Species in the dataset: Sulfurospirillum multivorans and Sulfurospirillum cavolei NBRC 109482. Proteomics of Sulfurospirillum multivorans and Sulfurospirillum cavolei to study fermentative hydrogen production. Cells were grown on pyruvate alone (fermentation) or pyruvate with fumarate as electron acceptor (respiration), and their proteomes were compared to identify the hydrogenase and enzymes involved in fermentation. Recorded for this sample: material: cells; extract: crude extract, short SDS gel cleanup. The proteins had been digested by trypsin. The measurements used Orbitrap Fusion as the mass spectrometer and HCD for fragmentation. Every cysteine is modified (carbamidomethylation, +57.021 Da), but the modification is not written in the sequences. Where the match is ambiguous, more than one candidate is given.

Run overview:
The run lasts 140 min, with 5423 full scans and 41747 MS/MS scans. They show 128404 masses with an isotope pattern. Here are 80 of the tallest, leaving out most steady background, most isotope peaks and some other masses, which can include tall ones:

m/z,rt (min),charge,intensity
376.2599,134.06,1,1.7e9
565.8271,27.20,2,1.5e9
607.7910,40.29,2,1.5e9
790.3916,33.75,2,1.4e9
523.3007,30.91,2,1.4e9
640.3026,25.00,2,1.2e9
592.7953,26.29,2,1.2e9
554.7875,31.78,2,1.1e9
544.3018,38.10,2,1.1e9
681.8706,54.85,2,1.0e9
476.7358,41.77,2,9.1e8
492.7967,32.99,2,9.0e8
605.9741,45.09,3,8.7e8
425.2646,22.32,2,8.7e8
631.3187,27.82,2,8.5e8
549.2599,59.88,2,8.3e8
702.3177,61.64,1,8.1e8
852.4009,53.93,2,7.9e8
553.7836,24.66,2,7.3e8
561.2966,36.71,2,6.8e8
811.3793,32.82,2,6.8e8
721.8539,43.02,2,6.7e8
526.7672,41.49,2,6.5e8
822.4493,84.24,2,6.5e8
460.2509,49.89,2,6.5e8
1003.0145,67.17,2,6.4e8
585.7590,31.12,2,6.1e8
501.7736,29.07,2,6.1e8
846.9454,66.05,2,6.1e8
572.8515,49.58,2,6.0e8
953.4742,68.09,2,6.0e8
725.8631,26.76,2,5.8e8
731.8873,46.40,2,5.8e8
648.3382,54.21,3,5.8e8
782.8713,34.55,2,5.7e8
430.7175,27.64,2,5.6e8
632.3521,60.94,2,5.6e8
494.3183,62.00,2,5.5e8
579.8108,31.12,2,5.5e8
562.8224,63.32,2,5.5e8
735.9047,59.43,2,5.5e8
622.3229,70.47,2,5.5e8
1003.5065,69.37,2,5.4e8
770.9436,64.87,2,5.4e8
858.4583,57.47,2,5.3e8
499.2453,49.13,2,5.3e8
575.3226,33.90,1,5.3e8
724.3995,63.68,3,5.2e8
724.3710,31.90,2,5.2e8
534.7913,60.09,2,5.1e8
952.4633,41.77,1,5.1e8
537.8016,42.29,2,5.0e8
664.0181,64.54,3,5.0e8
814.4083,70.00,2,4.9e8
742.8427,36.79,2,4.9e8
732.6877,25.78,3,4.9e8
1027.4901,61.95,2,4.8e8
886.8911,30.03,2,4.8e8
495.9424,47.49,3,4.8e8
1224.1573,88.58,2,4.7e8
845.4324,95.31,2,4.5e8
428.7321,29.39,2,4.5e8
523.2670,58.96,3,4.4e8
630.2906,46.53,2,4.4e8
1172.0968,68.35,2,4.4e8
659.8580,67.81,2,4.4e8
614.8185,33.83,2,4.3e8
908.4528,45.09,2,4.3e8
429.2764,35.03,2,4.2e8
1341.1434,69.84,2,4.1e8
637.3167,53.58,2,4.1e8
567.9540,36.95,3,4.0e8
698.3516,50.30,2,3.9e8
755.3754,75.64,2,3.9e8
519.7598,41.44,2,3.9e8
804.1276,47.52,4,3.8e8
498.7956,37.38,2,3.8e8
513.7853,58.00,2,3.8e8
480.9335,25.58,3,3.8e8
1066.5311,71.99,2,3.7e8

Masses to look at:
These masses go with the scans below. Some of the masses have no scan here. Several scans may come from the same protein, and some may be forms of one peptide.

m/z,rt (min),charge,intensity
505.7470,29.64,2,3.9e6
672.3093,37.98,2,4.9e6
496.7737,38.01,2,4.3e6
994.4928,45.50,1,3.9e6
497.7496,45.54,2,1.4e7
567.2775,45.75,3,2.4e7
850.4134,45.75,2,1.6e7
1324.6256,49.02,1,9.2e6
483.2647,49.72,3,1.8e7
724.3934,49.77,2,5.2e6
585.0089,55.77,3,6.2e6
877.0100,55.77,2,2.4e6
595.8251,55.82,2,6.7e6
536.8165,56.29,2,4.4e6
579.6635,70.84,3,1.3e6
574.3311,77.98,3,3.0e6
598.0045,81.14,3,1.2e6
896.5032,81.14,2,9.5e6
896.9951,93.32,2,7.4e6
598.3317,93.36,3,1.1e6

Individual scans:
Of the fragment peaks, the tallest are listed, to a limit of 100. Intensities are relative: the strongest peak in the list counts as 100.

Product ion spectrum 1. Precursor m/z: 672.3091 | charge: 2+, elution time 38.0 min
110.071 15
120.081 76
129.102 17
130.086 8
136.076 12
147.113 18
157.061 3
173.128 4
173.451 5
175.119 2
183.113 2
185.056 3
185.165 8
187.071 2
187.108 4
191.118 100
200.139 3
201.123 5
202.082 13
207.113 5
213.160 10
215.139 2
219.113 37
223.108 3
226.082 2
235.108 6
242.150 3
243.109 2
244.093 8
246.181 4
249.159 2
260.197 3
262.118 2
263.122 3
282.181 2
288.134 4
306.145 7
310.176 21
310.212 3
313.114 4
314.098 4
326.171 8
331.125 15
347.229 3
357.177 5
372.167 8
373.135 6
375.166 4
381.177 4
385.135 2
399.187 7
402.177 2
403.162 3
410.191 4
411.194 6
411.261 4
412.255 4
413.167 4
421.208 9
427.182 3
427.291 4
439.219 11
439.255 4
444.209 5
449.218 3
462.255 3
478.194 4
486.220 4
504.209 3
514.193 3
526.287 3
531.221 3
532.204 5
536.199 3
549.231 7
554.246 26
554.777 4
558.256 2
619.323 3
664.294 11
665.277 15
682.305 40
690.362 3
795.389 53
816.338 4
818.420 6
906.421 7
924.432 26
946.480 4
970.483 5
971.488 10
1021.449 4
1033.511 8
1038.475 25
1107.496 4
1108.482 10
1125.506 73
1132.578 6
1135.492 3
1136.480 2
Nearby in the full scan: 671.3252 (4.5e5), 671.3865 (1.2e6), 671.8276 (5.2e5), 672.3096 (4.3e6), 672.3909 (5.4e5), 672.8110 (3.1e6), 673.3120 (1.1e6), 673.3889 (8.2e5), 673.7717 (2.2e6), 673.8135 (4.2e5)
Best match: AFSNEIQDEYK
Match probability: 99%
Competing matches: none
Peak annotations: imm. F = 120.081; y1-H2O+ = 129.102; y1-NH3+ = 130.086; imm. Y = 136.076; y1+ = 147.113; a2+ = 191.118; internal SN = 202.082; internal FS-CO = 207.113; b2+ = 219.113; internal NE-H2O = 226.082; internal FS = 235.108; internal IQ = 242.150; internal NE = 244.093; b3-H2O+ = 288.134; b3+ = 306.145; y2+ = 310.176; internal SNE-H2O = 313.114; internal SNE = 331.125; internal NEI = 357.177; internal QDE = 373.135; b4-H2O+ = 402.177; b4-NH3+ = 403.162; y3-H2O+ = 421.208; y3+ = 439.219; internal SNEI = 444.209; internal FSNE = 478.194; internal EIQD = 486.220; b5-H2O+ = 531.221; b5-NH3+ = 532.204; internal QDEY = 536.199; b5+ = 549.231; y4+ = 554.246; y5-H2O+ = 664.294; y5-NH3+ = 665.277; y5+ = 682.305; y6+ = 795.389; y7-H2O+ = 906.421; y7+ = 924.432; y8-NH3+ = 1021.449; y8+ = 1038.475; y9-H2O+ = 1107.496; y9-NH3+ = 1108.482; y9+ = 1125.506

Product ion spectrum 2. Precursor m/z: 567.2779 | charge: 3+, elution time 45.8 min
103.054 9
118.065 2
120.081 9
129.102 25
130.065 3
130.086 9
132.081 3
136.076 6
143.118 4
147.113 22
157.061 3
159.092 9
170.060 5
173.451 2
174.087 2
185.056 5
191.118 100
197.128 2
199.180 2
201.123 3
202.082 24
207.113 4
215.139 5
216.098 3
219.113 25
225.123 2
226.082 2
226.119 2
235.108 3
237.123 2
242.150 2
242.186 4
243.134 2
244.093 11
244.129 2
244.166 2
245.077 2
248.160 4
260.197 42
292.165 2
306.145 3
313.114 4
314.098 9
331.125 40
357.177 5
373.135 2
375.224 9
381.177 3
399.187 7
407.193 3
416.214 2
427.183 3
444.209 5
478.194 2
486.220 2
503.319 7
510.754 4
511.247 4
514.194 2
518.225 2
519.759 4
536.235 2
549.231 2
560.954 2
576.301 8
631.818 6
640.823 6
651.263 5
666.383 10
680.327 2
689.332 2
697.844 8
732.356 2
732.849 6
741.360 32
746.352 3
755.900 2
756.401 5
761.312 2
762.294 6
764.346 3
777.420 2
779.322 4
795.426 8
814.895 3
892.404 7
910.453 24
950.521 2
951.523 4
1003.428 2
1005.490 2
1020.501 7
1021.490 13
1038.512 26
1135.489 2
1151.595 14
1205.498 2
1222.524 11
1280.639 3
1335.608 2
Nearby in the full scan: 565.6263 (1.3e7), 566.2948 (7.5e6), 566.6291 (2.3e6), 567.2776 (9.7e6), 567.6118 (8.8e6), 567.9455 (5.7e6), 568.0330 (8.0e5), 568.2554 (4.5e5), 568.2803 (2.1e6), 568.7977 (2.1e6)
Relative to scan 1, this peptide measures about 356.21 Da heavier. Recurring here: scan 1's b2+, b3+, b5+ and y1+. Moved by the same mass: that scan's y2+ to 666.383 (y5+ here), y3+ to 795.426 (y6+ here), y4+ to 910.453 (y7+ here), y5+ to 1038.512 (y8+ here), y6+ to 1151.595 (y9+ here).
Best match: AFSNEIQDEYKDLK
Match probability: 99%
Competing matches: none
Peak annotations: imm. F = 120.081; y1-H2O+ = 129.102; y1-NH3+ = 130.086; imm. Y = 136.076; y1+ = 147.113; internal SN-CO = 174.087; a2+ = 191.118; internal SN = 202.082; internal FS-CO = 207.113; internal EI-CO = 215.139; internal NE-CO = 216.098; b2+ = 219.113; internal EI-H2O = 225.123; internal NE-H2O = 226.082; internal FS = 235.108; internal IQ = 242.150; y2-H2O+ = 242.186; internal EI = 243.134; internal NE = 244.093; internal KD = 244.129; internal DE = 245.077; y2+ = 260.197; internal YK = 292.165; b3+ = 306.145; internal SNE-H2O = 313.114; internal SNE = 331.125; internal NEI = 357.177; internal QDE = 373.135; y3+ = 375.224; internal YKD = 407.193; internal SNEI = 444.209; internal FSNE = 478.194; internal EIQD = 486.220; y4+ = 503.319; y8-H2O++ = 510.754; y8-NH3++ = 511.247; y8++ = 519.759; internal DEYK = 536.235; b5+ = 549.231; y9++ = 576.301; y10-H2O++ = 631.818; y10++ = 640.823; y5+ = 666.383; y11-NH3++ = 689.332; y11++ = 697.844; y12-H2O++ = 732.356; y12-NH3++ = 732.849; y12++ = 741.360; y6-H2O+ = 777.420; y6+ = 795.426; y13++ = 814.895; y7+ = 910.453; y8-H2O+ = 1020.501; y8-NH3+ = 1021.490; y8+ = 1038.512; y9+ = 1151.595; y10+ = 1280.639

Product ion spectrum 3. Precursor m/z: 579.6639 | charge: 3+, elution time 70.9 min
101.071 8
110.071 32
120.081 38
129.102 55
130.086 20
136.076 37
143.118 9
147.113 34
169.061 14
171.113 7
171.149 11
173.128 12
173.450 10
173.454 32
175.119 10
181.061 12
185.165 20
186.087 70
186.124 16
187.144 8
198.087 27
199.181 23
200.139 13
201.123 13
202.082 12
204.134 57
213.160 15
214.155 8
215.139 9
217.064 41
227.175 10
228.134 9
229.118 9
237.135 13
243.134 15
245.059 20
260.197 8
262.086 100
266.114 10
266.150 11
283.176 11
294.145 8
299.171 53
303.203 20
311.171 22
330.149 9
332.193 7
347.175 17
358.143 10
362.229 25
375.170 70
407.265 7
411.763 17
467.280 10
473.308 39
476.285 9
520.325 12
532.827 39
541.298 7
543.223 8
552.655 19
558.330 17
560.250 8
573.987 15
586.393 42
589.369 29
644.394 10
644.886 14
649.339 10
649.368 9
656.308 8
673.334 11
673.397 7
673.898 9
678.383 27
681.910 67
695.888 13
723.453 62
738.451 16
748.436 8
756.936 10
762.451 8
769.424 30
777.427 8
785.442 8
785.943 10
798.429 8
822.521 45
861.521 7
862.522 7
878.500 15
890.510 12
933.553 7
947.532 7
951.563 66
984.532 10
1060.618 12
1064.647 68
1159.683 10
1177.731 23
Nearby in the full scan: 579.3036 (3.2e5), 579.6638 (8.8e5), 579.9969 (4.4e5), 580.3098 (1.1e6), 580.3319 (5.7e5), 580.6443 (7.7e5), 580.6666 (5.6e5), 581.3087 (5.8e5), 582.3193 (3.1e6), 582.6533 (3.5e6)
Best match: M[Oxidation]NIGQILEVHLGLVGK
Match probability: 99%
Competing matches: none
Peak annotations: imm. Q = 101.071; imm. H = 110.071; y1-H2O+ = 129.102; y1-NH3+ = 130.086; internal IG-CO = 143.118; y1+ = 147.113; internal IG = 171.113; internal LV-CO = 185.165; internal GQ = 186.087; y2-H2O+ = 186.124; b2-CH4SO+ = 198.087; internal IL-CO = 199.181; internal NI-CO = 200.139; internal EV-CO = 201.123; y2+ = 204.134; internal LV = 213.160; internal LE-CO = 215.139; internal IL = 227.175; internal NI = 228.134; internal EV = 229.118; internal VH = 237.135; internal LE = 243.134; b2-NH3+ = 245.059; b2+ = 262.086; internal IGQ = 299.171; y3+ = 303.203; b3-CH4SO+ = 311.171; a3+ = 347.175; b3-NH3+ = 358.143; y7++ = 362.229; b3+ = 375.170; y8++ = 411.763; y9-H2O++ = 467.280; y5+ = 473.308; y9++ = 476.285; y10++ = 532.827; b5-NH3+ = 543.223; p-CH4SO+++ = 558.330; b5+ = 560.250; p-NH3+++ = 573.987; y6+ = 586.393; y11++ = 589.369; y12-H2O++ = 644.394; y12-NH3++ = 644.886; b6-NH3+ = 656.308; b6+ = 673.334; y13-NH3++ = 673.397; y13-NH3++ isotope = 673.898; y13++ = 681.910; y7+ = 723.453; y14++ = 738.451; y8+ = 822.521; y9-H2O+ = 933.553; y9+ = 951.563; y10+ = 1064.647; y11+ = 1177.731

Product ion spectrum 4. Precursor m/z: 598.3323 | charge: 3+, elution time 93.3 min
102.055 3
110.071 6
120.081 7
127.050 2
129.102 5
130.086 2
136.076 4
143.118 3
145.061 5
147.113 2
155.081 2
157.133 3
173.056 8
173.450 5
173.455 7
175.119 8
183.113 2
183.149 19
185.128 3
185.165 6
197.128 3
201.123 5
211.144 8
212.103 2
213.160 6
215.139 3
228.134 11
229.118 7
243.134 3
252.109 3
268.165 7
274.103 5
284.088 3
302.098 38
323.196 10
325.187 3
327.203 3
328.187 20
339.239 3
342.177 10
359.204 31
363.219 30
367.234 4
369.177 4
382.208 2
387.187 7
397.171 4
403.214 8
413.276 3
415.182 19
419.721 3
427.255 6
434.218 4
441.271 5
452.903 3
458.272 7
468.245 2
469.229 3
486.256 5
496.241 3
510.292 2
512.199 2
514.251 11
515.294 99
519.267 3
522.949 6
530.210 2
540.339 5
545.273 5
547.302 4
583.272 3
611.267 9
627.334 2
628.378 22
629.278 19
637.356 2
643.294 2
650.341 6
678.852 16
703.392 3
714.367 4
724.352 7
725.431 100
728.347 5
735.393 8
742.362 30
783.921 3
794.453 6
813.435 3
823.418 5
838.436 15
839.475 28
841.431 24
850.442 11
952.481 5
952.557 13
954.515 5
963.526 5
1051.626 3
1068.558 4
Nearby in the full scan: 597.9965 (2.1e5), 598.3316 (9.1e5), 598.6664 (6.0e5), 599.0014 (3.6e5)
Best match: N[Deamidated]GEIVDIVLNPLGVPSR
Match probability: 99%
Competing matches: none
Peak annotations: imm. E = 102.055; a2+ = 145.061; b2+ = 173.056; y1+ = 175.119; internal PL-CO = 183.149; internal IV-CO = 185.165; internal VP = 197.128; internal DI-CO = 201.123; internal PL = 211.144; internal NP = 212.103; internal IV = 213.160; internal EI-CO = 215.139; internal LN = 228.134; internal DI = 229.118; internal EI = 243.134; internal PLG = 268.165; a3+ = 274.103; b3-H2O+ = 284.088; b3+ = 302.098; internal LNP = 325.187; internal VLN = 327.203; internal IVD = 328.187; y3-NH3+ = 342.177; y3+ = 359.204; y7++ = 363.219; internal PLGV = 367.234; internal NPLG = 382.208; a4+ = 387.187; b4-H2O+ = 397.171; b4+ = 415.182; internal VDIV = 427.255; internal IVDI = 441.271; y4+ = 458.272; a5+ = 486.256; b5-H2O+ = 496.241; b5+ = 514.251; y5+ = 515.294; b6-H2O+ = 611.267; y6+ = 628.378; b6+ = 629.278; a7+ = 714.367; b7-H2O+ = 724.352; y7+ = 725.431; b7+ = 742.362; a8+ = 813.435; b8-H2O+ = 823.418; y8+ = 839.475; b8+ = 841.431; y9+ = 952.557; b9+ = 954.515; y10+ = 1051.626; b10+ = 1068.558

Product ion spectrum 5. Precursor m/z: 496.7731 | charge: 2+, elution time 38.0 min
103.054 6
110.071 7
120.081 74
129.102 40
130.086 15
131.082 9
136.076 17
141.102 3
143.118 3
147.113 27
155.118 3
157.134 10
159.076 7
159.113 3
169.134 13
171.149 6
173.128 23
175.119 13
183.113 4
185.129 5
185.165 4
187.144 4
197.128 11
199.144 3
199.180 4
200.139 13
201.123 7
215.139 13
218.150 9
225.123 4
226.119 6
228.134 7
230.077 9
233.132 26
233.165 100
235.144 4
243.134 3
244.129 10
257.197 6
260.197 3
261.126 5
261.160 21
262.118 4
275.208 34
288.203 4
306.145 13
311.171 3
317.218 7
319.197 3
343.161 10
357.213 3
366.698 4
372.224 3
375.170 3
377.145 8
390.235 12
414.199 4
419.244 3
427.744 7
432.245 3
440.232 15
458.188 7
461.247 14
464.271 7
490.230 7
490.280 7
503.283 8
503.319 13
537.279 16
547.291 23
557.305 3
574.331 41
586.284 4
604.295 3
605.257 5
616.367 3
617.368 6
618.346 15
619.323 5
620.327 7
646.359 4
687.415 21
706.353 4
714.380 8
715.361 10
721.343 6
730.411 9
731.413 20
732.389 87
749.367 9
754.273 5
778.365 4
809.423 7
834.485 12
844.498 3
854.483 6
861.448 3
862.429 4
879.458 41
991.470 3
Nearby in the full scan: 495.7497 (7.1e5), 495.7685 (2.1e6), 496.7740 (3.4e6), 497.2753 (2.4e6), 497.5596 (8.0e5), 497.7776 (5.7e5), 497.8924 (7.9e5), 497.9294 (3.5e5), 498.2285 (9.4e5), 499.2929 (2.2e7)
Best match: M[Oxidation]INIADVAK as its M+2 isotope
Match probability: 90%
Competing matches: none
Peak annotations: y1-H2O+ = 129.102; y1-NH3+ = 130.086; y1+ = 147.113; b2-CH4SO+ = 197.128; y2-H2O+ = 200.139; y2-NH3+ = 201.123; y2+ = 218.150; a2+ = 233.132; b2+ = 261.126; b3-CH4SO+ = 311.171; y3+ = 317.218; b3+ = 375.170; y4+ = 432.245; y5+ = 503.283; y6+ = 616.367; y6+ isotope = 617.368; y7+ = 730.411; y7+ isotope = 731.413

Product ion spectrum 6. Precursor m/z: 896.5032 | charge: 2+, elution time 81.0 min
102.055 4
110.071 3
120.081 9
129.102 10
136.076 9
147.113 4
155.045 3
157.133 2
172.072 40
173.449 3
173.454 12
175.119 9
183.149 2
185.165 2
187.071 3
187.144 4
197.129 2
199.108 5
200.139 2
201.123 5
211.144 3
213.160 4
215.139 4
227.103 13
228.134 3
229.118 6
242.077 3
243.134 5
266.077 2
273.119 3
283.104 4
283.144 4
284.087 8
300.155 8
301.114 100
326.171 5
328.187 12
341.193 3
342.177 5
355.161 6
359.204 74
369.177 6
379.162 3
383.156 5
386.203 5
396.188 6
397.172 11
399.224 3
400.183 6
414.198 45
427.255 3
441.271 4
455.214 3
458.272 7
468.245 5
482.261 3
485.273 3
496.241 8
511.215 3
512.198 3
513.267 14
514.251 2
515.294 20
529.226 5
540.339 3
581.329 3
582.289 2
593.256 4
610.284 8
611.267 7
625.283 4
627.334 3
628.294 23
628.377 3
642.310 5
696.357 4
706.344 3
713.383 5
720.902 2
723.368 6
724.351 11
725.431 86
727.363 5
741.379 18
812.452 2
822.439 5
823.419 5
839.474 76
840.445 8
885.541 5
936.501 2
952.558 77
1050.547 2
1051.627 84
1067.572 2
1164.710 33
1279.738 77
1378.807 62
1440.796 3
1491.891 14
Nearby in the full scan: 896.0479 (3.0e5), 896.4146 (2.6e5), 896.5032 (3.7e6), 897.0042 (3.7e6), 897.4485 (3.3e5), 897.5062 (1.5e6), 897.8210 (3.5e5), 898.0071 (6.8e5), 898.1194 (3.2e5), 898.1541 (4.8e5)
Relative to scan 4, this peptide measures about 0.98 Da lighter. Recurring here: scan 4's y3+, y4+, y5+, y6+, y7+, y8+, y9+ and y10+. Moved by the same mass: scan 4's b2+ to 172.072, b3+ to 301.114, b4+ to 414.198, b5+ to 513.267, b6+ to 628.294.
Best match: NGEIVDIVLNPLGVPSR
Match probability: 99%
Competing matches: none
Peak annotations: imm. E = 102.055; b2-NH3+ = 155.045; b2+ = 172.072; y1+ = 175.119; internal PL-CO = 183.149; internal IV-CO = 185.165; internal GE = 187.071; internal VP = 197.129; internal LN-CO = 200.139; internal DI-CO = 201.123; internal PL = 211.144; internal IV = 213.160; internal EI-CO = 215.139; internal LN = 228.134; internal DI = 229.118; internal EI = 243.134; a3+ = 273.119; b3-H2O+ = 283.104; b3-NH3+ = 284.087; internal GEI = 300.155; b3+ = 301.114; internal IVD = 328.187; y3-H2O+ = 341.193; y3-NH3+ = 342.177; y3+ = 359.204; a4+ = 386.203; b4-H2O+ = 396.188; b4-NH3+ = 397.172; internal GEIV = 399.224; b4+ = 414.198; internal VDIV = 427.255; internal IVDI = 441.271; y4+ = 458.272; a5+ = 485.273; b5-NH3+ = 496.241; b5+ = 513.267; y5+ = 515.294; b6-H2O+ = 610.284; b6-NH3+ = 611.267; b6+ = 628.294; y6+ = 628.377; a7+ = 713.383; b7-H2O+ = 723.368; b7-NH3+ = 724.351; y7+ = 725.431; b7+ = 741.379; a8+ = 812.452; b8-H2O+ = 822.439; b8-NH3+ = 823.419; y8+ = 839.474; b8+ = 840.445; b9-NH3+ = 936.501; y9+ = 952.558; b10-NH3+ = 1050.547; y10+ = 1051.627; b10+ = 1067.572; y11+ = 1164.710; y12+ = 1279.738; y13+ = 1378.807; y14+ = 1491.891

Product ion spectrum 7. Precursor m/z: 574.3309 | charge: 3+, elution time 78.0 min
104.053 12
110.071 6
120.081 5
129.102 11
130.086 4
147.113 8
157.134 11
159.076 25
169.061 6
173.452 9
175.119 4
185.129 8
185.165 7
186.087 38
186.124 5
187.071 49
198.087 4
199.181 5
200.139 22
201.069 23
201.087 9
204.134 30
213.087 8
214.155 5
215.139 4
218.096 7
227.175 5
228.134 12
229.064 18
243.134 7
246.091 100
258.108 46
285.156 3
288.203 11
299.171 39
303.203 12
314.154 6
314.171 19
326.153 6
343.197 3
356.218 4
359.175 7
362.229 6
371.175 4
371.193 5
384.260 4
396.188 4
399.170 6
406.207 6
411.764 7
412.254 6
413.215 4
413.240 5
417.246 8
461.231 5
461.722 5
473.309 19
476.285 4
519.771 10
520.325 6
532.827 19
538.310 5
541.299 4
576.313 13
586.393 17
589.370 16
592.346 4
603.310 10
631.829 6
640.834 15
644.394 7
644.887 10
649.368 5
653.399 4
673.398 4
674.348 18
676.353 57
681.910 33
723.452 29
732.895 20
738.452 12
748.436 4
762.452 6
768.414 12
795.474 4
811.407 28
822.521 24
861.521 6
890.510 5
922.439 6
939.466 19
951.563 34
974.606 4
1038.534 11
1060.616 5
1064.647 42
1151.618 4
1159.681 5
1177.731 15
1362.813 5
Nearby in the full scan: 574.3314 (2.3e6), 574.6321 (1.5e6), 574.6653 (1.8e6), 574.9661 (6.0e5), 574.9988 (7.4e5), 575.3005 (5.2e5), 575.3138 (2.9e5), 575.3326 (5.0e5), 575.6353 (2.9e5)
Relative to scan 3, the neutral mass is about 16.00 Da lighter. Recurring here: that scan's y9+, y9++, y10+, y10++, y11+, y11++, y13++ and y14++. Shifted by that mass: that scan's b2+ to 246.091, b3+ to 359.175.
Best match: MNIGQILEVHLGLVGK
Match probability: 99%
Competing matches: none
Peak annotations: imm. M = 104.053; imm. H = 110.071; y1-H2O+ = 129.102; y1-NH3+ = 130.086; y1+ = 147.113; internal GQ = 186.087; y2-H2O+ = 186.124; internal IL-CO = 199.181; internal NI-CO = 200.139; y2+ = 204.134; internal LE-CO = 215.139; a2+ = 218.096; internal IL = 227.175; internal NI = 228.134; b2-NH3+ = 229.064; internal LE = 243.134; b2+ = 246.091; internal NIG = 285.156; internal IGQ = 299.171; y3+ = 303.203; internal ILE = 356.218; b3+ = 359.175; y7++ = 362.229; b4-NH3+ = 399.170; y8++ = 411.764; internal IGQI = 412.254; internal NIGQ = 413.215; y5+ = 473.309; y9++ = 476.285; y10++ = 532.827; y6+ = 586.393; y11++ = 589.370; y12-H2O++ = 644.394; y12-NH3++ = 644.887; y12++ = 653.399; y13-NH3++ = 673.398; y13++ = 681.910; y7+ = 723.452; y14++ = 738.452; y15++ = 795.474; y8+ = 822.521; y9+ = 951.563; y10+ = 1064.647; y11+ = 1177.731; y13+ = 1362.813
Looks chimeric with: DAAIAELVQHAADELR/3 at m/z 574.63, with y1+ = 175.119; b2+ = 187.071; b3+ = 258.108; y2+ = 288.203; b4+ = 371.193; y3+ = 417.246; y5+ = 603.310; y6+ = 674.348; y7+ = 811.407; y8+ = 939.466; y9+ = 1038.534; y10+ = 1151.618

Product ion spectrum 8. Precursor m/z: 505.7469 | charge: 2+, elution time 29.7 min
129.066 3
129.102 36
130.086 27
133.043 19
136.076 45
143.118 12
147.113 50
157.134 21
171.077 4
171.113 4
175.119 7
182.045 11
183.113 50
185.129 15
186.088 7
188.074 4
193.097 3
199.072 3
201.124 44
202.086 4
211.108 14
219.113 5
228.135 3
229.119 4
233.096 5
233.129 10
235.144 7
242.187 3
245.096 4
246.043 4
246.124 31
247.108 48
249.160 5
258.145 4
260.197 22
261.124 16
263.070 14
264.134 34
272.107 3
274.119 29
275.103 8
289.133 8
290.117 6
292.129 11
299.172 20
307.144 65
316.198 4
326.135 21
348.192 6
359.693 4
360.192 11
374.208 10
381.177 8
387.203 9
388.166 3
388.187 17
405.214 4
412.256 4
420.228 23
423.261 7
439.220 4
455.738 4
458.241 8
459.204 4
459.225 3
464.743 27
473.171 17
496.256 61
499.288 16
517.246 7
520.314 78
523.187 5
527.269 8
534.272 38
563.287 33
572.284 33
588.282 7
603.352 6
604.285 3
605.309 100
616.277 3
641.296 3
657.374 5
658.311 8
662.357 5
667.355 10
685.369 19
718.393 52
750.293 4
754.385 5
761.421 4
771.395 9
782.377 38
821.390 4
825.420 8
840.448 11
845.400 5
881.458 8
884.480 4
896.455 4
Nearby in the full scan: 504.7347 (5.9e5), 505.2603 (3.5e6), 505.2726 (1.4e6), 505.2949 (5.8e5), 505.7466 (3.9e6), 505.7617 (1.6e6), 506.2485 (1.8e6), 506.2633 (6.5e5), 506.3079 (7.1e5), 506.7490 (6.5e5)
Best match: EVDM[Oxidation]PYLK
Match probability: 99%
Competing matches: none
Peak annotations: y1-H2O+ = 129.102; y1-NH3+ = 130.086; imm. Y = 136.076; y1+ = 147.113; a2+ = 201.124; b2-H2O+ = 211.108; b2+ = 229.119; y2-H2O+ = 242.187; y2+ = 260.197; b3-H2O+ = 326.135; internal PYL = 374.208; y3+ = 423.261; b4-H2O+ = 473.171; y4+ = 520.314; internal DM[Oxidation]PY = 523.187; y5-CH4SO+ = 603.352; y5+ = 667.355; y6+ = 782.377
Looks chimeric with: QYIANLCK/2 at m/z 505.26, with b2+ = 292.129; y2+ = 307.144; b3+ = 405.214; y3+ = 420.228; y4+ = 534.272; y5+ = 605.309; y6+ = 718.393; y7+ = 881.458

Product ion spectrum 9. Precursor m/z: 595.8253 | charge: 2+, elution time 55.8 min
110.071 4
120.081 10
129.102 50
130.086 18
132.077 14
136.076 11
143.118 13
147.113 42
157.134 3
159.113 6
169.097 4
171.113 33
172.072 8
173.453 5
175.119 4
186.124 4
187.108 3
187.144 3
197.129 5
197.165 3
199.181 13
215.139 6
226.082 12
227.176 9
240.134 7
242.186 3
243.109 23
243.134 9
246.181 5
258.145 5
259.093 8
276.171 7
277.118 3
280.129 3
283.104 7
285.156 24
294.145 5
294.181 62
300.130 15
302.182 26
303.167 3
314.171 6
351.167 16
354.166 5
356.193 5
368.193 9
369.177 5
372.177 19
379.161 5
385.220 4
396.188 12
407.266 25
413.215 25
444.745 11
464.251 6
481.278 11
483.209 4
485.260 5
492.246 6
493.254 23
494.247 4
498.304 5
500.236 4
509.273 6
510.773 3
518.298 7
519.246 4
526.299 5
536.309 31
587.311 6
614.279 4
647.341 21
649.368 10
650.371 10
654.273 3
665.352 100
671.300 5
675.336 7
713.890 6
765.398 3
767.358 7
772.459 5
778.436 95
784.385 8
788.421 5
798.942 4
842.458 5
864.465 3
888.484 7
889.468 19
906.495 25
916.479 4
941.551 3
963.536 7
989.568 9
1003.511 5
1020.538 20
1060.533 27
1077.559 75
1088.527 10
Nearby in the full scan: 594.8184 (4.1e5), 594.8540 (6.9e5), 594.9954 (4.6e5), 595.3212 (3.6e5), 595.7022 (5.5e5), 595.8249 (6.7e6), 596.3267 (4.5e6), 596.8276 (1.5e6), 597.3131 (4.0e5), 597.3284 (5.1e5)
Best match: LGNQIEEIFK
Match probability: 99%
Competing matches: none
Peak annotations: imm. F = 120.081; y1-H2O+ = 129.102; y1-NH3+ = 130.086; a2+ = 143.118; y1+ = 147.113; b2+ = 171.113; internal GN = 172.072; internal IE-CO = 215.139; internal NQ = 243.109; internal IE = 243.134; internal EE = 259.093; y2-H2O+ = 276.171; b3+ = 285.156; y2+ = 294.181; internal GNQ = 300.130; internal IEE-H2O = 354.166; internal NQI = 356.193; internal IEE = 372.177; a4+ = 385.220; b4-NH3+ = 396.188; y3+ = 407.266; b4+ = 413.215; y7-H2O++ = 444.745; internal IEEI = 485.260; a5+ = 498.304; internal QIEE = 500.236; b5-NH3+ = 509.273; y8++ = 510.773; y4-H2O+ = 518.298; internal EEIF = 519.246; b5+ = 526.299; y4+ = 536.309; p-NH3++ = 587.311; y5-H2O+ = 647.341; y5+ = 665.352; b7-NH3+ = 767.358; y6+ = 778.436; b7+ = 784.385; y7-H2O+ = 888.484; y7-NH3+ = 889.468; y7+ = 906.495; y8-NH3+ = 1003.511; y8+ = 1020.538; y9-NH3+ = 1060.533; y9+ = 1077.559

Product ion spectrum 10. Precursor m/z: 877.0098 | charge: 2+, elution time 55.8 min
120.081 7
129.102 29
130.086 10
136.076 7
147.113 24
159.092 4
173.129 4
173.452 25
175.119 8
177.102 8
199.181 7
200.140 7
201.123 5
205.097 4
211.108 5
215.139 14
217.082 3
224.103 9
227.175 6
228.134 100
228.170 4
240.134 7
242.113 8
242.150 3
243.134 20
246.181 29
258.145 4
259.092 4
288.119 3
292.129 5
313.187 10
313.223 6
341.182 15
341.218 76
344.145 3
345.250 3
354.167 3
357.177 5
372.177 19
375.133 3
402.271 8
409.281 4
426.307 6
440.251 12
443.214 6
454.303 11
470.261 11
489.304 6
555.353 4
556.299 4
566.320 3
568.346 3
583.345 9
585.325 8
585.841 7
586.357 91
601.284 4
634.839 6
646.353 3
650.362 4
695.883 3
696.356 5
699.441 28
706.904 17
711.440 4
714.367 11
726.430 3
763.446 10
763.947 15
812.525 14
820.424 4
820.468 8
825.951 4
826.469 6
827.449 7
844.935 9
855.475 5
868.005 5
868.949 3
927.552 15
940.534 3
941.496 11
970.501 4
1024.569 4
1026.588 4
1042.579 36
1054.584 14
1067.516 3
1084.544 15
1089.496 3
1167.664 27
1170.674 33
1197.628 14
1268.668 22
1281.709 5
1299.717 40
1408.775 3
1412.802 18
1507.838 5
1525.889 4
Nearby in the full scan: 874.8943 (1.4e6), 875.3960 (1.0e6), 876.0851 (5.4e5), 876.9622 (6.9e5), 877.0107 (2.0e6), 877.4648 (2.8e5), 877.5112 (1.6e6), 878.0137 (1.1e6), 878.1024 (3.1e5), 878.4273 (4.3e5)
Best match: LNIIEKDDILPSGVVK
Match probability: 99%
Competing matches: none
Peak annotations: y1-H2O+ = 129.102; y1-NH3+ = 130.086; y1+ = 147.113; internal II-CO = 199.181; a2+ = 200.140; b2-NH3+ = 211.108; internal IE-CO = 215.139; internal PSG-H2O = 224.103; internal II = 227.175; b2+ = 228.134; y2-H2O+ = 228.170; internal EK-H2O = 240.134; internal PSG = 242.113; internal IE = 243.134; y2+ = 246.181; internal EK = 258.145; a3+ = 313.223; internal PSGV = 341.182; b3+ = 341.218; internal DDI = 344.145; y3+ = 345.250; y4+ = 402.271; a4+ = 426.307; internal PSGVV = 440.251; b4+ = 454.303; internal NIIE = 470.261; y5+ = 489.304; a5+ = 555.353; b5-NH3+ = 566.320; y6-H2O+ = 568.346; b5+ = 583.345; y11++ = 585.841; y6+ = 586.357; y12++ = 650.362; b13-H2O++ = 695.883; y7+ = 699.441; y13++ = 706.904; b6+ = 711.440; y14++ = 763.446; y14++ isotope = 763.947; y8+ = 812.525; y15++ = 820.468; b7+ = 826.469; p-H2O++ = 868.005; y9+ = 927.552; b8+ = 941.496; y10-H2O+ = 1024.569; a9+ = 1026.588; y10+ = 1042.579; b9+ = 1054.584; b10+ = 1167.664; y11+ = 1170.674; y12-H2O+ = 1281.709; y12+ = 1299.717; b13+ = 1408.775; y13+ = 1412.802; b14+ = 1507.838; y14+ = 1525.889

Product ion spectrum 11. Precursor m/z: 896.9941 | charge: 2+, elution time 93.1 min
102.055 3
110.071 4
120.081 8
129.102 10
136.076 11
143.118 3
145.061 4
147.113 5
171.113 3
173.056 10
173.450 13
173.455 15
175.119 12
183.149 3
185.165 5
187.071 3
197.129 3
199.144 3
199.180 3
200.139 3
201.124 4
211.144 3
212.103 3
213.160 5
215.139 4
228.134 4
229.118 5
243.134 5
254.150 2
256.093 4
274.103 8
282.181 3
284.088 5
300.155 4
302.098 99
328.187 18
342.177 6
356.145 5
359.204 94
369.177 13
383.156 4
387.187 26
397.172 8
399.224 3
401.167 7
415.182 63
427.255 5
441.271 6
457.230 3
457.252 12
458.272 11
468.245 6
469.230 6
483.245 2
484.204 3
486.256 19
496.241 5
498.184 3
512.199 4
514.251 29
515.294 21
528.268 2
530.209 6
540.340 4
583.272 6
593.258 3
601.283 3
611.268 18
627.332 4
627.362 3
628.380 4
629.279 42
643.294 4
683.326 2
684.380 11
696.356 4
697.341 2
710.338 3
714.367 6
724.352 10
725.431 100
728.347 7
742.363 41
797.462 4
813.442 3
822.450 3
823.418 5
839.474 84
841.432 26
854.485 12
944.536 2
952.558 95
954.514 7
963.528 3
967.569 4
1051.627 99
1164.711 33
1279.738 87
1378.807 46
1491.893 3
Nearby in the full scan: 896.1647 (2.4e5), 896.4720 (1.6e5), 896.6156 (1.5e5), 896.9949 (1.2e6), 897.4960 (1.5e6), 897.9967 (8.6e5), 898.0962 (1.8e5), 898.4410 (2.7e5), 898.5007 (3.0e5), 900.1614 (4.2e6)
The same neutral mass as scan 4, in a different charge state and at about the same time. Shared peaks include scan 4's y3+, y4+, y5+, y6+, y7+, y8+, y9+ and y10+.
Best match: N[Deamidated]GEIVDIVLNPLGVPSR
Match probability: 99%
Competing matches: none
Peak annotations: imm. E = 102.055; internal LG-CO = 143.118; a2+ = 145.061; internal LG = 171.113; b2+ = 173.056; y1+ = 175.119; internal PL-CO = 183.149; internal IV-CO = 185.165; internal GE = 187.071; internal VP = 197.129; internal LN-CO = 200.139; internal DI-CO = 201.124; internal PL = 211.144; internal NP = 212.103; internal IV = 213.160; internal EI-CO = 215.139; internal LN = 228.134; internal DI = 229.118; internal EI = 243.134; internal GVP = 254.150; a3+ = 274.103; b3-H2O+ = 284.088; internal GEI = 300.155; b3+ = 302.098; internal IVD = 328.187; y3-NH3+ = 342.177; y3+ = 359.204; a4+ = 387.187; b4-H2O+ = 397.172; internal GEIV = 399.224; b4+ = 415.182; internal VDIV = 427.255; internal IVDI = 441.271; internal EIVD = 457.230; y4+ = 458.272; a5+ = 486.256; b5-H2O+ = 496.241; b5+ = 514.251; y5+ = 515.294; a6+ = 601.283; b6-H2O+ = 611.268; y6+ = 628.380; b6+ = 629.279; a7+ = 714.367; b7-H2O+ = 724.352; y7+ = 725.431; b7+ = 742.363; y8-NH3+ = 822.450; b8-H2O+ = 823.418; y8+ = 839.474; b8+ = 841.432; y9+ = 952.558; b9+ = 954.514; y10+ = 1051.627; y11+ = 1164.711; y12+ = 1279.738; y13+ = 1378.807; y14+ = 1491.893

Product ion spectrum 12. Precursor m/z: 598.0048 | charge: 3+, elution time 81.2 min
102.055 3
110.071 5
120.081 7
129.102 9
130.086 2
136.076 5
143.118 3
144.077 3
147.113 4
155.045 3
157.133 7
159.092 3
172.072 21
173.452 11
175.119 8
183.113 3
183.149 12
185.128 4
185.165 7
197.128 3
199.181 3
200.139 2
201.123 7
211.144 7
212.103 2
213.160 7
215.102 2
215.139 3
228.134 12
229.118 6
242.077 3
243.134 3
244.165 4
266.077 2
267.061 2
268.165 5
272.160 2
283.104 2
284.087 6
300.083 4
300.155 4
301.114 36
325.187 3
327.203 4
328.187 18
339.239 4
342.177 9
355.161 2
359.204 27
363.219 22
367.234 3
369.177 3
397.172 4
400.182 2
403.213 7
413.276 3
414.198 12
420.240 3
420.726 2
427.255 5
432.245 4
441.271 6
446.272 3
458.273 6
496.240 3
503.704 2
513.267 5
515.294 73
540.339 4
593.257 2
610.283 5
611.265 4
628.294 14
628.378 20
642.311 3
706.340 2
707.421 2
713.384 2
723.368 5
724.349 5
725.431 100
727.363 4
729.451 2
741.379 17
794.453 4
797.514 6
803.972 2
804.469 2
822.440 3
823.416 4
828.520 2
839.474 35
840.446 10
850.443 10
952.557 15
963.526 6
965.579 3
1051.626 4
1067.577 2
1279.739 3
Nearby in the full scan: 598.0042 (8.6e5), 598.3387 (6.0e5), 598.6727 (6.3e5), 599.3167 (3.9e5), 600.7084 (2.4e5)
The same neutral mass as scan 6, at another charge and at about the same time. Recurring here: that scan's y4+, y5+, y6+, y7+, y8+, y9+, y10+ and y12+.
Best match: NGEIVDIVLNPLGVPSR
Match probability: 99%
Competing matches: none
Peak annotations: imm. E = 102.055; a2+ = 144.077; b2-NH3+ = 155.045; b2+ = 172.072; y1+ = 175.119; internal PL-CO = 183.149; internal IV-CO = 185.165; internal VP = 197.128; internal LN-CO = 200.139; internal DI-CO = 201.123; internal PL = 211.144; internal NP = 212.103; internal IV = 213.160; internal VD = 215.102; internal EI-CO = 215.139; internal LN = 228.134; internal DI = 229.118; internal EI = 243.134; internal PLG = 268.165; b3-H2O+ = 283.104; b3-NH3+ = 284.087; internal GEI = 300.155; b3+ = 301.114; internal LNP = 325.187; internal VLN = 327.203; internal IVD = 328.187; y3-NH3+ = 342.177; y3+ = 359.204; y7++ = 363.219; internal PLGV = 367.234; b4-NH3+ = 397.172; b4+ = 414.198; y8++ = 420.240; internal VDIV = 427.255; internal IVDI = 441.271; y4+ = 458.273; b5-NH3+ = 496.240; b5+ = 513.267; y5+ = 515.294; b6-H2O+ = 610.283; b6-NH3+ = 611.265; b6+ = 628.294; y6+ = 628.378; y7-H2O+ = 707.421; a7+ = 713.384; b7-H2O+ = 723.368; b7-NH3+ = 724.349; y7+ = 725.431; b7+ = 741.379; b8-H2O+ = 822.440; b8-NH3+ = 823.416; y8+ = 839.474; b8+ = 840.446; y9+ = 952.557; y10+ = 1051.626; b10+ = 1067.577; y12+ = 1279.739

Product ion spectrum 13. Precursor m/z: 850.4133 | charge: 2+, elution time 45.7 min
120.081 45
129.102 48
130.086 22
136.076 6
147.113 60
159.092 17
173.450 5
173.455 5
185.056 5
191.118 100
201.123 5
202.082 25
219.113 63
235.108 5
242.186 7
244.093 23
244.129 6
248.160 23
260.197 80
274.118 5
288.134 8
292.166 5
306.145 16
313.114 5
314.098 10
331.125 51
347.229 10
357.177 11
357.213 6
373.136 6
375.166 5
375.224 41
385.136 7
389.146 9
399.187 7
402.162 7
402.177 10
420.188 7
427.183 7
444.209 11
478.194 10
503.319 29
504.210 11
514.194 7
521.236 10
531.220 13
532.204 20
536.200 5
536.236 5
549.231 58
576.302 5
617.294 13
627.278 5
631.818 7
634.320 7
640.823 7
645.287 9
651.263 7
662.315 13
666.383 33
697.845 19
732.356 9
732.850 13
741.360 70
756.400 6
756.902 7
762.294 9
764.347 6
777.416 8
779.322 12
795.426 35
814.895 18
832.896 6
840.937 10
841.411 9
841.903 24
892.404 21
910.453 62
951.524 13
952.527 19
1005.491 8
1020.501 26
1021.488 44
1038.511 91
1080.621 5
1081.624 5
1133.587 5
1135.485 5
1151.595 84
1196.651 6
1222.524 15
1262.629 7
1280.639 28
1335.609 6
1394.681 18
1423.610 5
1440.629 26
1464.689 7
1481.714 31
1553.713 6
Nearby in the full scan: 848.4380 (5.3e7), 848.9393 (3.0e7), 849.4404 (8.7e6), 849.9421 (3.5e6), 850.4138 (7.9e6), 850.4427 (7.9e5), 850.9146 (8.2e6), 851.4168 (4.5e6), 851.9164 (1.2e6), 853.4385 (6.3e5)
The same neutral mass as scan 2, in a different charge state and at about the same time. The peaks in common include scan 2's y8+, y9+, y9++, y10+, y10++, y11++, y12++ and y13++.
Best match: AFSNEIQDEYKDLK
Match probability: 99%
Competing matches: none
Peak annotations: imm. F = 120.081; y1-H2O+ = 129.102; y1-NH3+ = 130.086; imm. Y = 136.076; y1+ = 147.113; a2+ = 191.118; internal SN = 202.082; b2+ = 219.113; internal FS = 235.108; y2-H2O+ = 242.186; internal NE = 244.093; internal KD = 244.129; y2+ = 260.197; b3-H2O+ = 288.134; internal YK = 292.166; b3+ = 306.145; internal SNE-H2O = 313.114; internal SNE = 331.125; internal NEI = 357.177; y3-H2O+ = 357.213; internal QDE = 373.136; y3+ = 375.224; b4-H2O+ = 402.177; b4+ = 420.188; internal SNEI = 444.209; internal FSNE = 478.194; y4+ = 503.319; a5+ = 521.236; b5-H2O+ = 531.220; b5-NH3+ = 532.204; internal QDEY = 536.200; internal DEYK = 536.236; b5+ = 549.231; y9++ = 576.302; y10-H2O++ = 631.818; a6+ = 634.320; y10++ = 640.823; b6-NH3+ = 645.287; b6+ = 662.315; y5+ = 666.383; y11++ = 697.845; y12-H2O++ = 732.356; y12-NH3++ = 732.850; y12++ = 741.360; y6-H2O+ = 777.416; y6+ = 795.426; y13++ = 814.895; p-H2O++ = 841.411; p-NH3++ = 841.903; y7+ = 910.453; y8-H2O+ = 1020.501; y8-NH3+ = 1021.488; y8+ = 1038.511; y9-H2O+ = 1133.587; y9+ = 1151.595; y10-H2O+ = 1262.629; y10+ = 1280.639; y11+ = 1394.681; b12-NH3+ = 1423.610; b12+ = 1440.629; y12-NH3+ = 1464.689; y12+ = 1481.714; b13+ = 1553.713

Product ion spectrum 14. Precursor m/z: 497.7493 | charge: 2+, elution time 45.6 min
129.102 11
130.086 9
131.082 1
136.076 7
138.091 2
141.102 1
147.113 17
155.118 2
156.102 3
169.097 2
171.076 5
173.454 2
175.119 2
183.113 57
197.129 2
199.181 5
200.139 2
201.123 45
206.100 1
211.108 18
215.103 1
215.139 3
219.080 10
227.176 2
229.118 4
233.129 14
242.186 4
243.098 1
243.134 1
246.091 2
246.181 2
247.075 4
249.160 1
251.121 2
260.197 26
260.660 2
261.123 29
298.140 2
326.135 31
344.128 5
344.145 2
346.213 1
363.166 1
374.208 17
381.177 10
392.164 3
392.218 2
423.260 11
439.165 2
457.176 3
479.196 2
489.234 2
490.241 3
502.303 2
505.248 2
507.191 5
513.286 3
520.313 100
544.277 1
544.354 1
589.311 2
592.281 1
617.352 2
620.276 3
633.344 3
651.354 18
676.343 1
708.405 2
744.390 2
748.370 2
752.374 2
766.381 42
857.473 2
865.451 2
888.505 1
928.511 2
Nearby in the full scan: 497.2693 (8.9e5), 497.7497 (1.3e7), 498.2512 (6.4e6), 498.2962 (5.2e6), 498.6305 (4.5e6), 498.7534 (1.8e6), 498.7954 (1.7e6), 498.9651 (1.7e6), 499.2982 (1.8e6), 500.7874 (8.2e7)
Against scan 8, the neutral mass is about 16.00 Da lighter. Recurring here: scan 8's b2+, y1+, y2+, y3+ and y4+. Moved by the same mass: that scan's y5+ to 651.354, y6+ to 766.381.
Best match: EVDMPYLK
Match probability: 99%
Competing matches: none
Peak annotations: y1-H2O+ = 129.102; y1-NH3+ = 130.086; imm. Y = 136.076; y1+ = 147.113; a2+ = 201.123; b2-H2O+ = 211.108; internal VD = 215.103; internal DM-CO = 219.080; b2+ = 229.118; internal PY-CO = 233.129; y2-H2O+ = 242.186; internal DM = 247.075; y2+ = 260.197; y4++ = 260.660; internal PY = 261.123; b3-H2O+ = 326.135; internal DMP = 344.128; b3+ = 344.145; internal PYL = 374.208; internal MPY = 392.164; y3+ = 423.260; b4-H2O+ = 457.176; p-NH3++ = 489.234; y4-H2O+ = 502.303; internal MPYL = 505.248; internal DMPY = 507.191; y4+ = 520.313; y5+ = 651.354; y6-H2O+ = 748.370; y6+ = 766.381; y7+ = 865.451

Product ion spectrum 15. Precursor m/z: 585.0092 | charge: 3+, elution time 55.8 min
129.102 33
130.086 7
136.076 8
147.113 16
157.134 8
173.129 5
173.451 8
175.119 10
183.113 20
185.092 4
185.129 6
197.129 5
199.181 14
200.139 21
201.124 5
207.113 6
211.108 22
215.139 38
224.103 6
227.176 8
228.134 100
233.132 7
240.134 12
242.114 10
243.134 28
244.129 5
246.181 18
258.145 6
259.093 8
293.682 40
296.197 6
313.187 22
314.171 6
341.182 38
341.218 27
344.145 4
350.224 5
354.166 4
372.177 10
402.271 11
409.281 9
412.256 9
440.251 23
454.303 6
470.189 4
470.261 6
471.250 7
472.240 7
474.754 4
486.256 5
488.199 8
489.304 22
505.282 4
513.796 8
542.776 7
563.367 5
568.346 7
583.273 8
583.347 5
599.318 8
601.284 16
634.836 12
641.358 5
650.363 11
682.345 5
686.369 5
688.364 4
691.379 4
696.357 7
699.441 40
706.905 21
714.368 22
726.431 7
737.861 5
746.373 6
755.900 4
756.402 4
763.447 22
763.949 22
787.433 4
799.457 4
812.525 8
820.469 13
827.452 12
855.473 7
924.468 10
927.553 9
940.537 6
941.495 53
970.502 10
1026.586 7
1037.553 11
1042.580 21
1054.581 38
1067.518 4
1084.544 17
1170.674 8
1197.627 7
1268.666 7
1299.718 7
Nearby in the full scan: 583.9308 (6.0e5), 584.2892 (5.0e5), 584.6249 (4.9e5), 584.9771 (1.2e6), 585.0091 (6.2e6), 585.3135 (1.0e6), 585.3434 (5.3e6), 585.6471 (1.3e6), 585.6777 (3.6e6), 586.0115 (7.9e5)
The same neutral mass as scan 10, in a different charge state and at about the same time. The peaks in common include that scan's y9+, y10+, y11+, y12+, y12++, y13++, y14++ and y15++.
Best match: LNIIEKDDILPSGVVK
Match probability: 99%
Competing matches: none
Peak annotations: y1-H2O+ = 129.102; y1-NH3+ = 130.086; y1+ = 147.113; y3++ = 173.129; internal PS = 185.092; internal II-CO = 199.181; a2+ = 200.139; b2-NH3+ = 211.108; internal PSG-H2O = 224.103; internal II = 227.176; b2+ = 228.134; internal EK-H2O = 240.134; internal PSG = 242.114; internal KD = 244.129; y2+ = 246.181; internal EK = 258.145; y6++ = 293.682; internal PSGV = 341.182; b3+ = 341.218; internal DDI = 344.145; y7++ = 350.224; y4+ = 402.271; internal PSGVV = 440.251; b4+ = 454.303; internal NIIE = 470.261; b8++ = 471.250; internal KDDI = 472.240; internal IEKD = 486.256; internal EKDD = 488.199; y5+ = 489.304; y6-H2O+ = 568.346; b5+ = 583.347; y12-H2O++ = 641.358; y12++ = 650.363; y7+ = 699.441; y13++ = 706.905; y14++ = 763.447; y14++ isotope = 763.949; y8+ = 812.525; y15++ = 820.469; b8-NH3+ = 924.468; y9+ = 927.553; b8+ = 941.495; a9+ = 1026.586; b9-NH3+ = 1037.553; y10+ = 1042.580; b9+ = 1054.581; y11+ = 1170.674; y12+ = 1299.718
Looks chimeric with: IEEIALNDEYFIKR/3 at m/z 584.98, with y1+ = 175.119; b2+ = 243.134; b3+ = 372.177; y4+ = 563.367; y5+ = 726.431; y6+ = 855.473; y7+ = 970.502; y8+ = 1084.544; y9+ = 1197.627; y10+ = 1268.666

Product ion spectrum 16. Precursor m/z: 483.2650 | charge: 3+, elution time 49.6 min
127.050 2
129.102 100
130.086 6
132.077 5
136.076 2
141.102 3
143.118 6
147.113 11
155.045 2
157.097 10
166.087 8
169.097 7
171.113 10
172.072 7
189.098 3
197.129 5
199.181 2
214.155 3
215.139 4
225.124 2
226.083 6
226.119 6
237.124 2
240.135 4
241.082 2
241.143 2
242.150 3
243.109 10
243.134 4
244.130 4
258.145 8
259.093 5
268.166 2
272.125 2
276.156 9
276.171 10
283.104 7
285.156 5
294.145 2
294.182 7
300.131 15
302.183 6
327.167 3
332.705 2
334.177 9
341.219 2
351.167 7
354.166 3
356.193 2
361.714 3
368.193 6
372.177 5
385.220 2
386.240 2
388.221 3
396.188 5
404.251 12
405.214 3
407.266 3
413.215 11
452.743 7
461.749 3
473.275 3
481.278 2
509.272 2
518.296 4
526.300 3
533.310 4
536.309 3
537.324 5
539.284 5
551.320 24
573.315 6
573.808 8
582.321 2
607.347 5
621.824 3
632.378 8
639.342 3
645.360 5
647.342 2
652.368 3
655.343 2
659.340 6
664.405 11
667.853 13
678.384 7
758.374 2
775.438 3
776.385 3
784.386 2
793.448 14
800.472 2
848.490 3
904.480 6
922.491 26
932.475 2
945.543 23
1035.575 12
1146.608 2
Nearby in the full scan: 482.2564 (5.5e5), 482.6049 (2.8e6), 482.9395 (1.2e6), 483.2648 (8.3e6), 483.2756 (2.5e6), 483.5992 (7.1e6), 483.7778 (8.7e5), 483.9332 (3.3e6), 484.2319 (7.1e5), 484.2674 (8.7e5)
Compared with scan 9, the neutral mass is about 257.14 Da heavier. Recurring here: that scan's b2+, b3+, b4+, b5+, b7+ and y1+. Shifted by that mass: scan 9's y2+ to 551.320 (y4+ here), y3+ to 664.405 (y5+ here), y4+ to 793.448 (y6+ here), y5+ to 922.491 (y7+ here), y6+ to 1035.575 (y8+ here).
Best match: LGNQIEEIFKEK
Match probability: 99%
Competing matches: none
Peak annotations: y1-H2O+ = 129.102; y1-NH3+ = 130.086; a2+ = 143.118; y1+ = 147.113; b2+ = 171.113; y2-H2O+ = 258.145; y2+ = 276.156; b3+ = 285.156; internal GNQ = 300.131; y5++ = 332.705; internal IEE-H2O = 354.166; internal NQI = 356.193; internal IEE = 372.177; a4+ = 385.220; y3-H2O+ = 386.240; y6-H2O++ = 388.221; b4-NH3+ = 396.188; y3+ = 404.251; internal FKE = 405.214; b4+ = 413.215; y7-H2O++ = 452.743; y7++ = 461.749; b5-NH3+ = 509.272; y8++ = 518.296; b5+ = 526.300; y4-H2O+ = 533.310; y4+ = 551.320; y9-H2O++ = 573.315; y9-NH3++ = 573.808; y9++ = 582.321; y10++ = 639.342; b6+ = 655.343; y11-NH3++ = 659.340; y5+ = 664.405; y11++ = 667.853; y6-H2O+ = 775.438; b7+ = 784.386; y6+ = 793.448; y7-H2O+ = 904.480; y7+ = 922.491; y8+ = 1035.575; y9-NH3+ = 1146.608

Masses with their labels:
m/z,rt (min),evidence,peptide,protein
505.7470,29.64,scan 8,EVDM[Oxidation]PYLK,rpoB
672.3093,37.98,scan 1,AFSNEIQDEYK,rpoB
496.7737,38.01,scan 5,M[Oxidation]INIADVAK as its M+2 isotope,rpoB
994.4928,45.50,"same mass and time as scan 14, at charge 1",EVDMPYLK,rpoB
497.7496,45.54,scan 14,EVDMPYLK,rpoB
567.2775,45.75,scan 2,AFSNEIQDEYKDLK,rpoB
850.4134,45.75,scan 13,AFSNEIQDEYKDLK,rpoB
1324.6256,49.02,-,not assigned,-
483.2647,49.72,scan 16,LGNQIEEIFKEK,rpoB
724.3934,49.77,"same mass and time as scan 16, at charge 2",LGNQIEEIFKEK,rpoB
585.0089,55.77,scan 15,LNIIEKDDILPSGVVK,rpoB
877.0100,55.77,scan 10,LNIIEKDDILPSGVVK,rpoB
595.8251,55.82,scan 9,LGNQIEEIFK,rpoB
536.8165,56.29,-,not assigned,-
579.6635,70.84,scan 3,M[Oxidation]NIGQILEVHLGLVGK,rpoB
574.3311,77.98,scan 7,MNIGQILEVHLGLVGK,rpoB
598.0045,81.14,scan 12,NGEIVDIVLNPLGVPSR,rpoB
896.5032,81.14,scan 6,NGEIVDIVLNPLGVPSR,rpoB
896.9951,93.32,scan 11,N[Deamidated]GEIVDIVLNPLGVPSR,rpoB
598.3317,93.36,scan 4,N[Deamidated]GEIVDIVLNPLGVPSR,rpoB

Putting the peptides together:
- Scans 1, 2, 3, 4, 5, 6, 7, 8, 9, 10, 11, 12, 13, 14, 15 and 16: 9 peptides of DNA-directed RNA polymerase subunit beta (rpoB, A0AA86AJL6). These scans cover residues 1033-1046, 1064-1079, 1113-1153, 1155-1166 and 1178-1186 of its 1385 residues.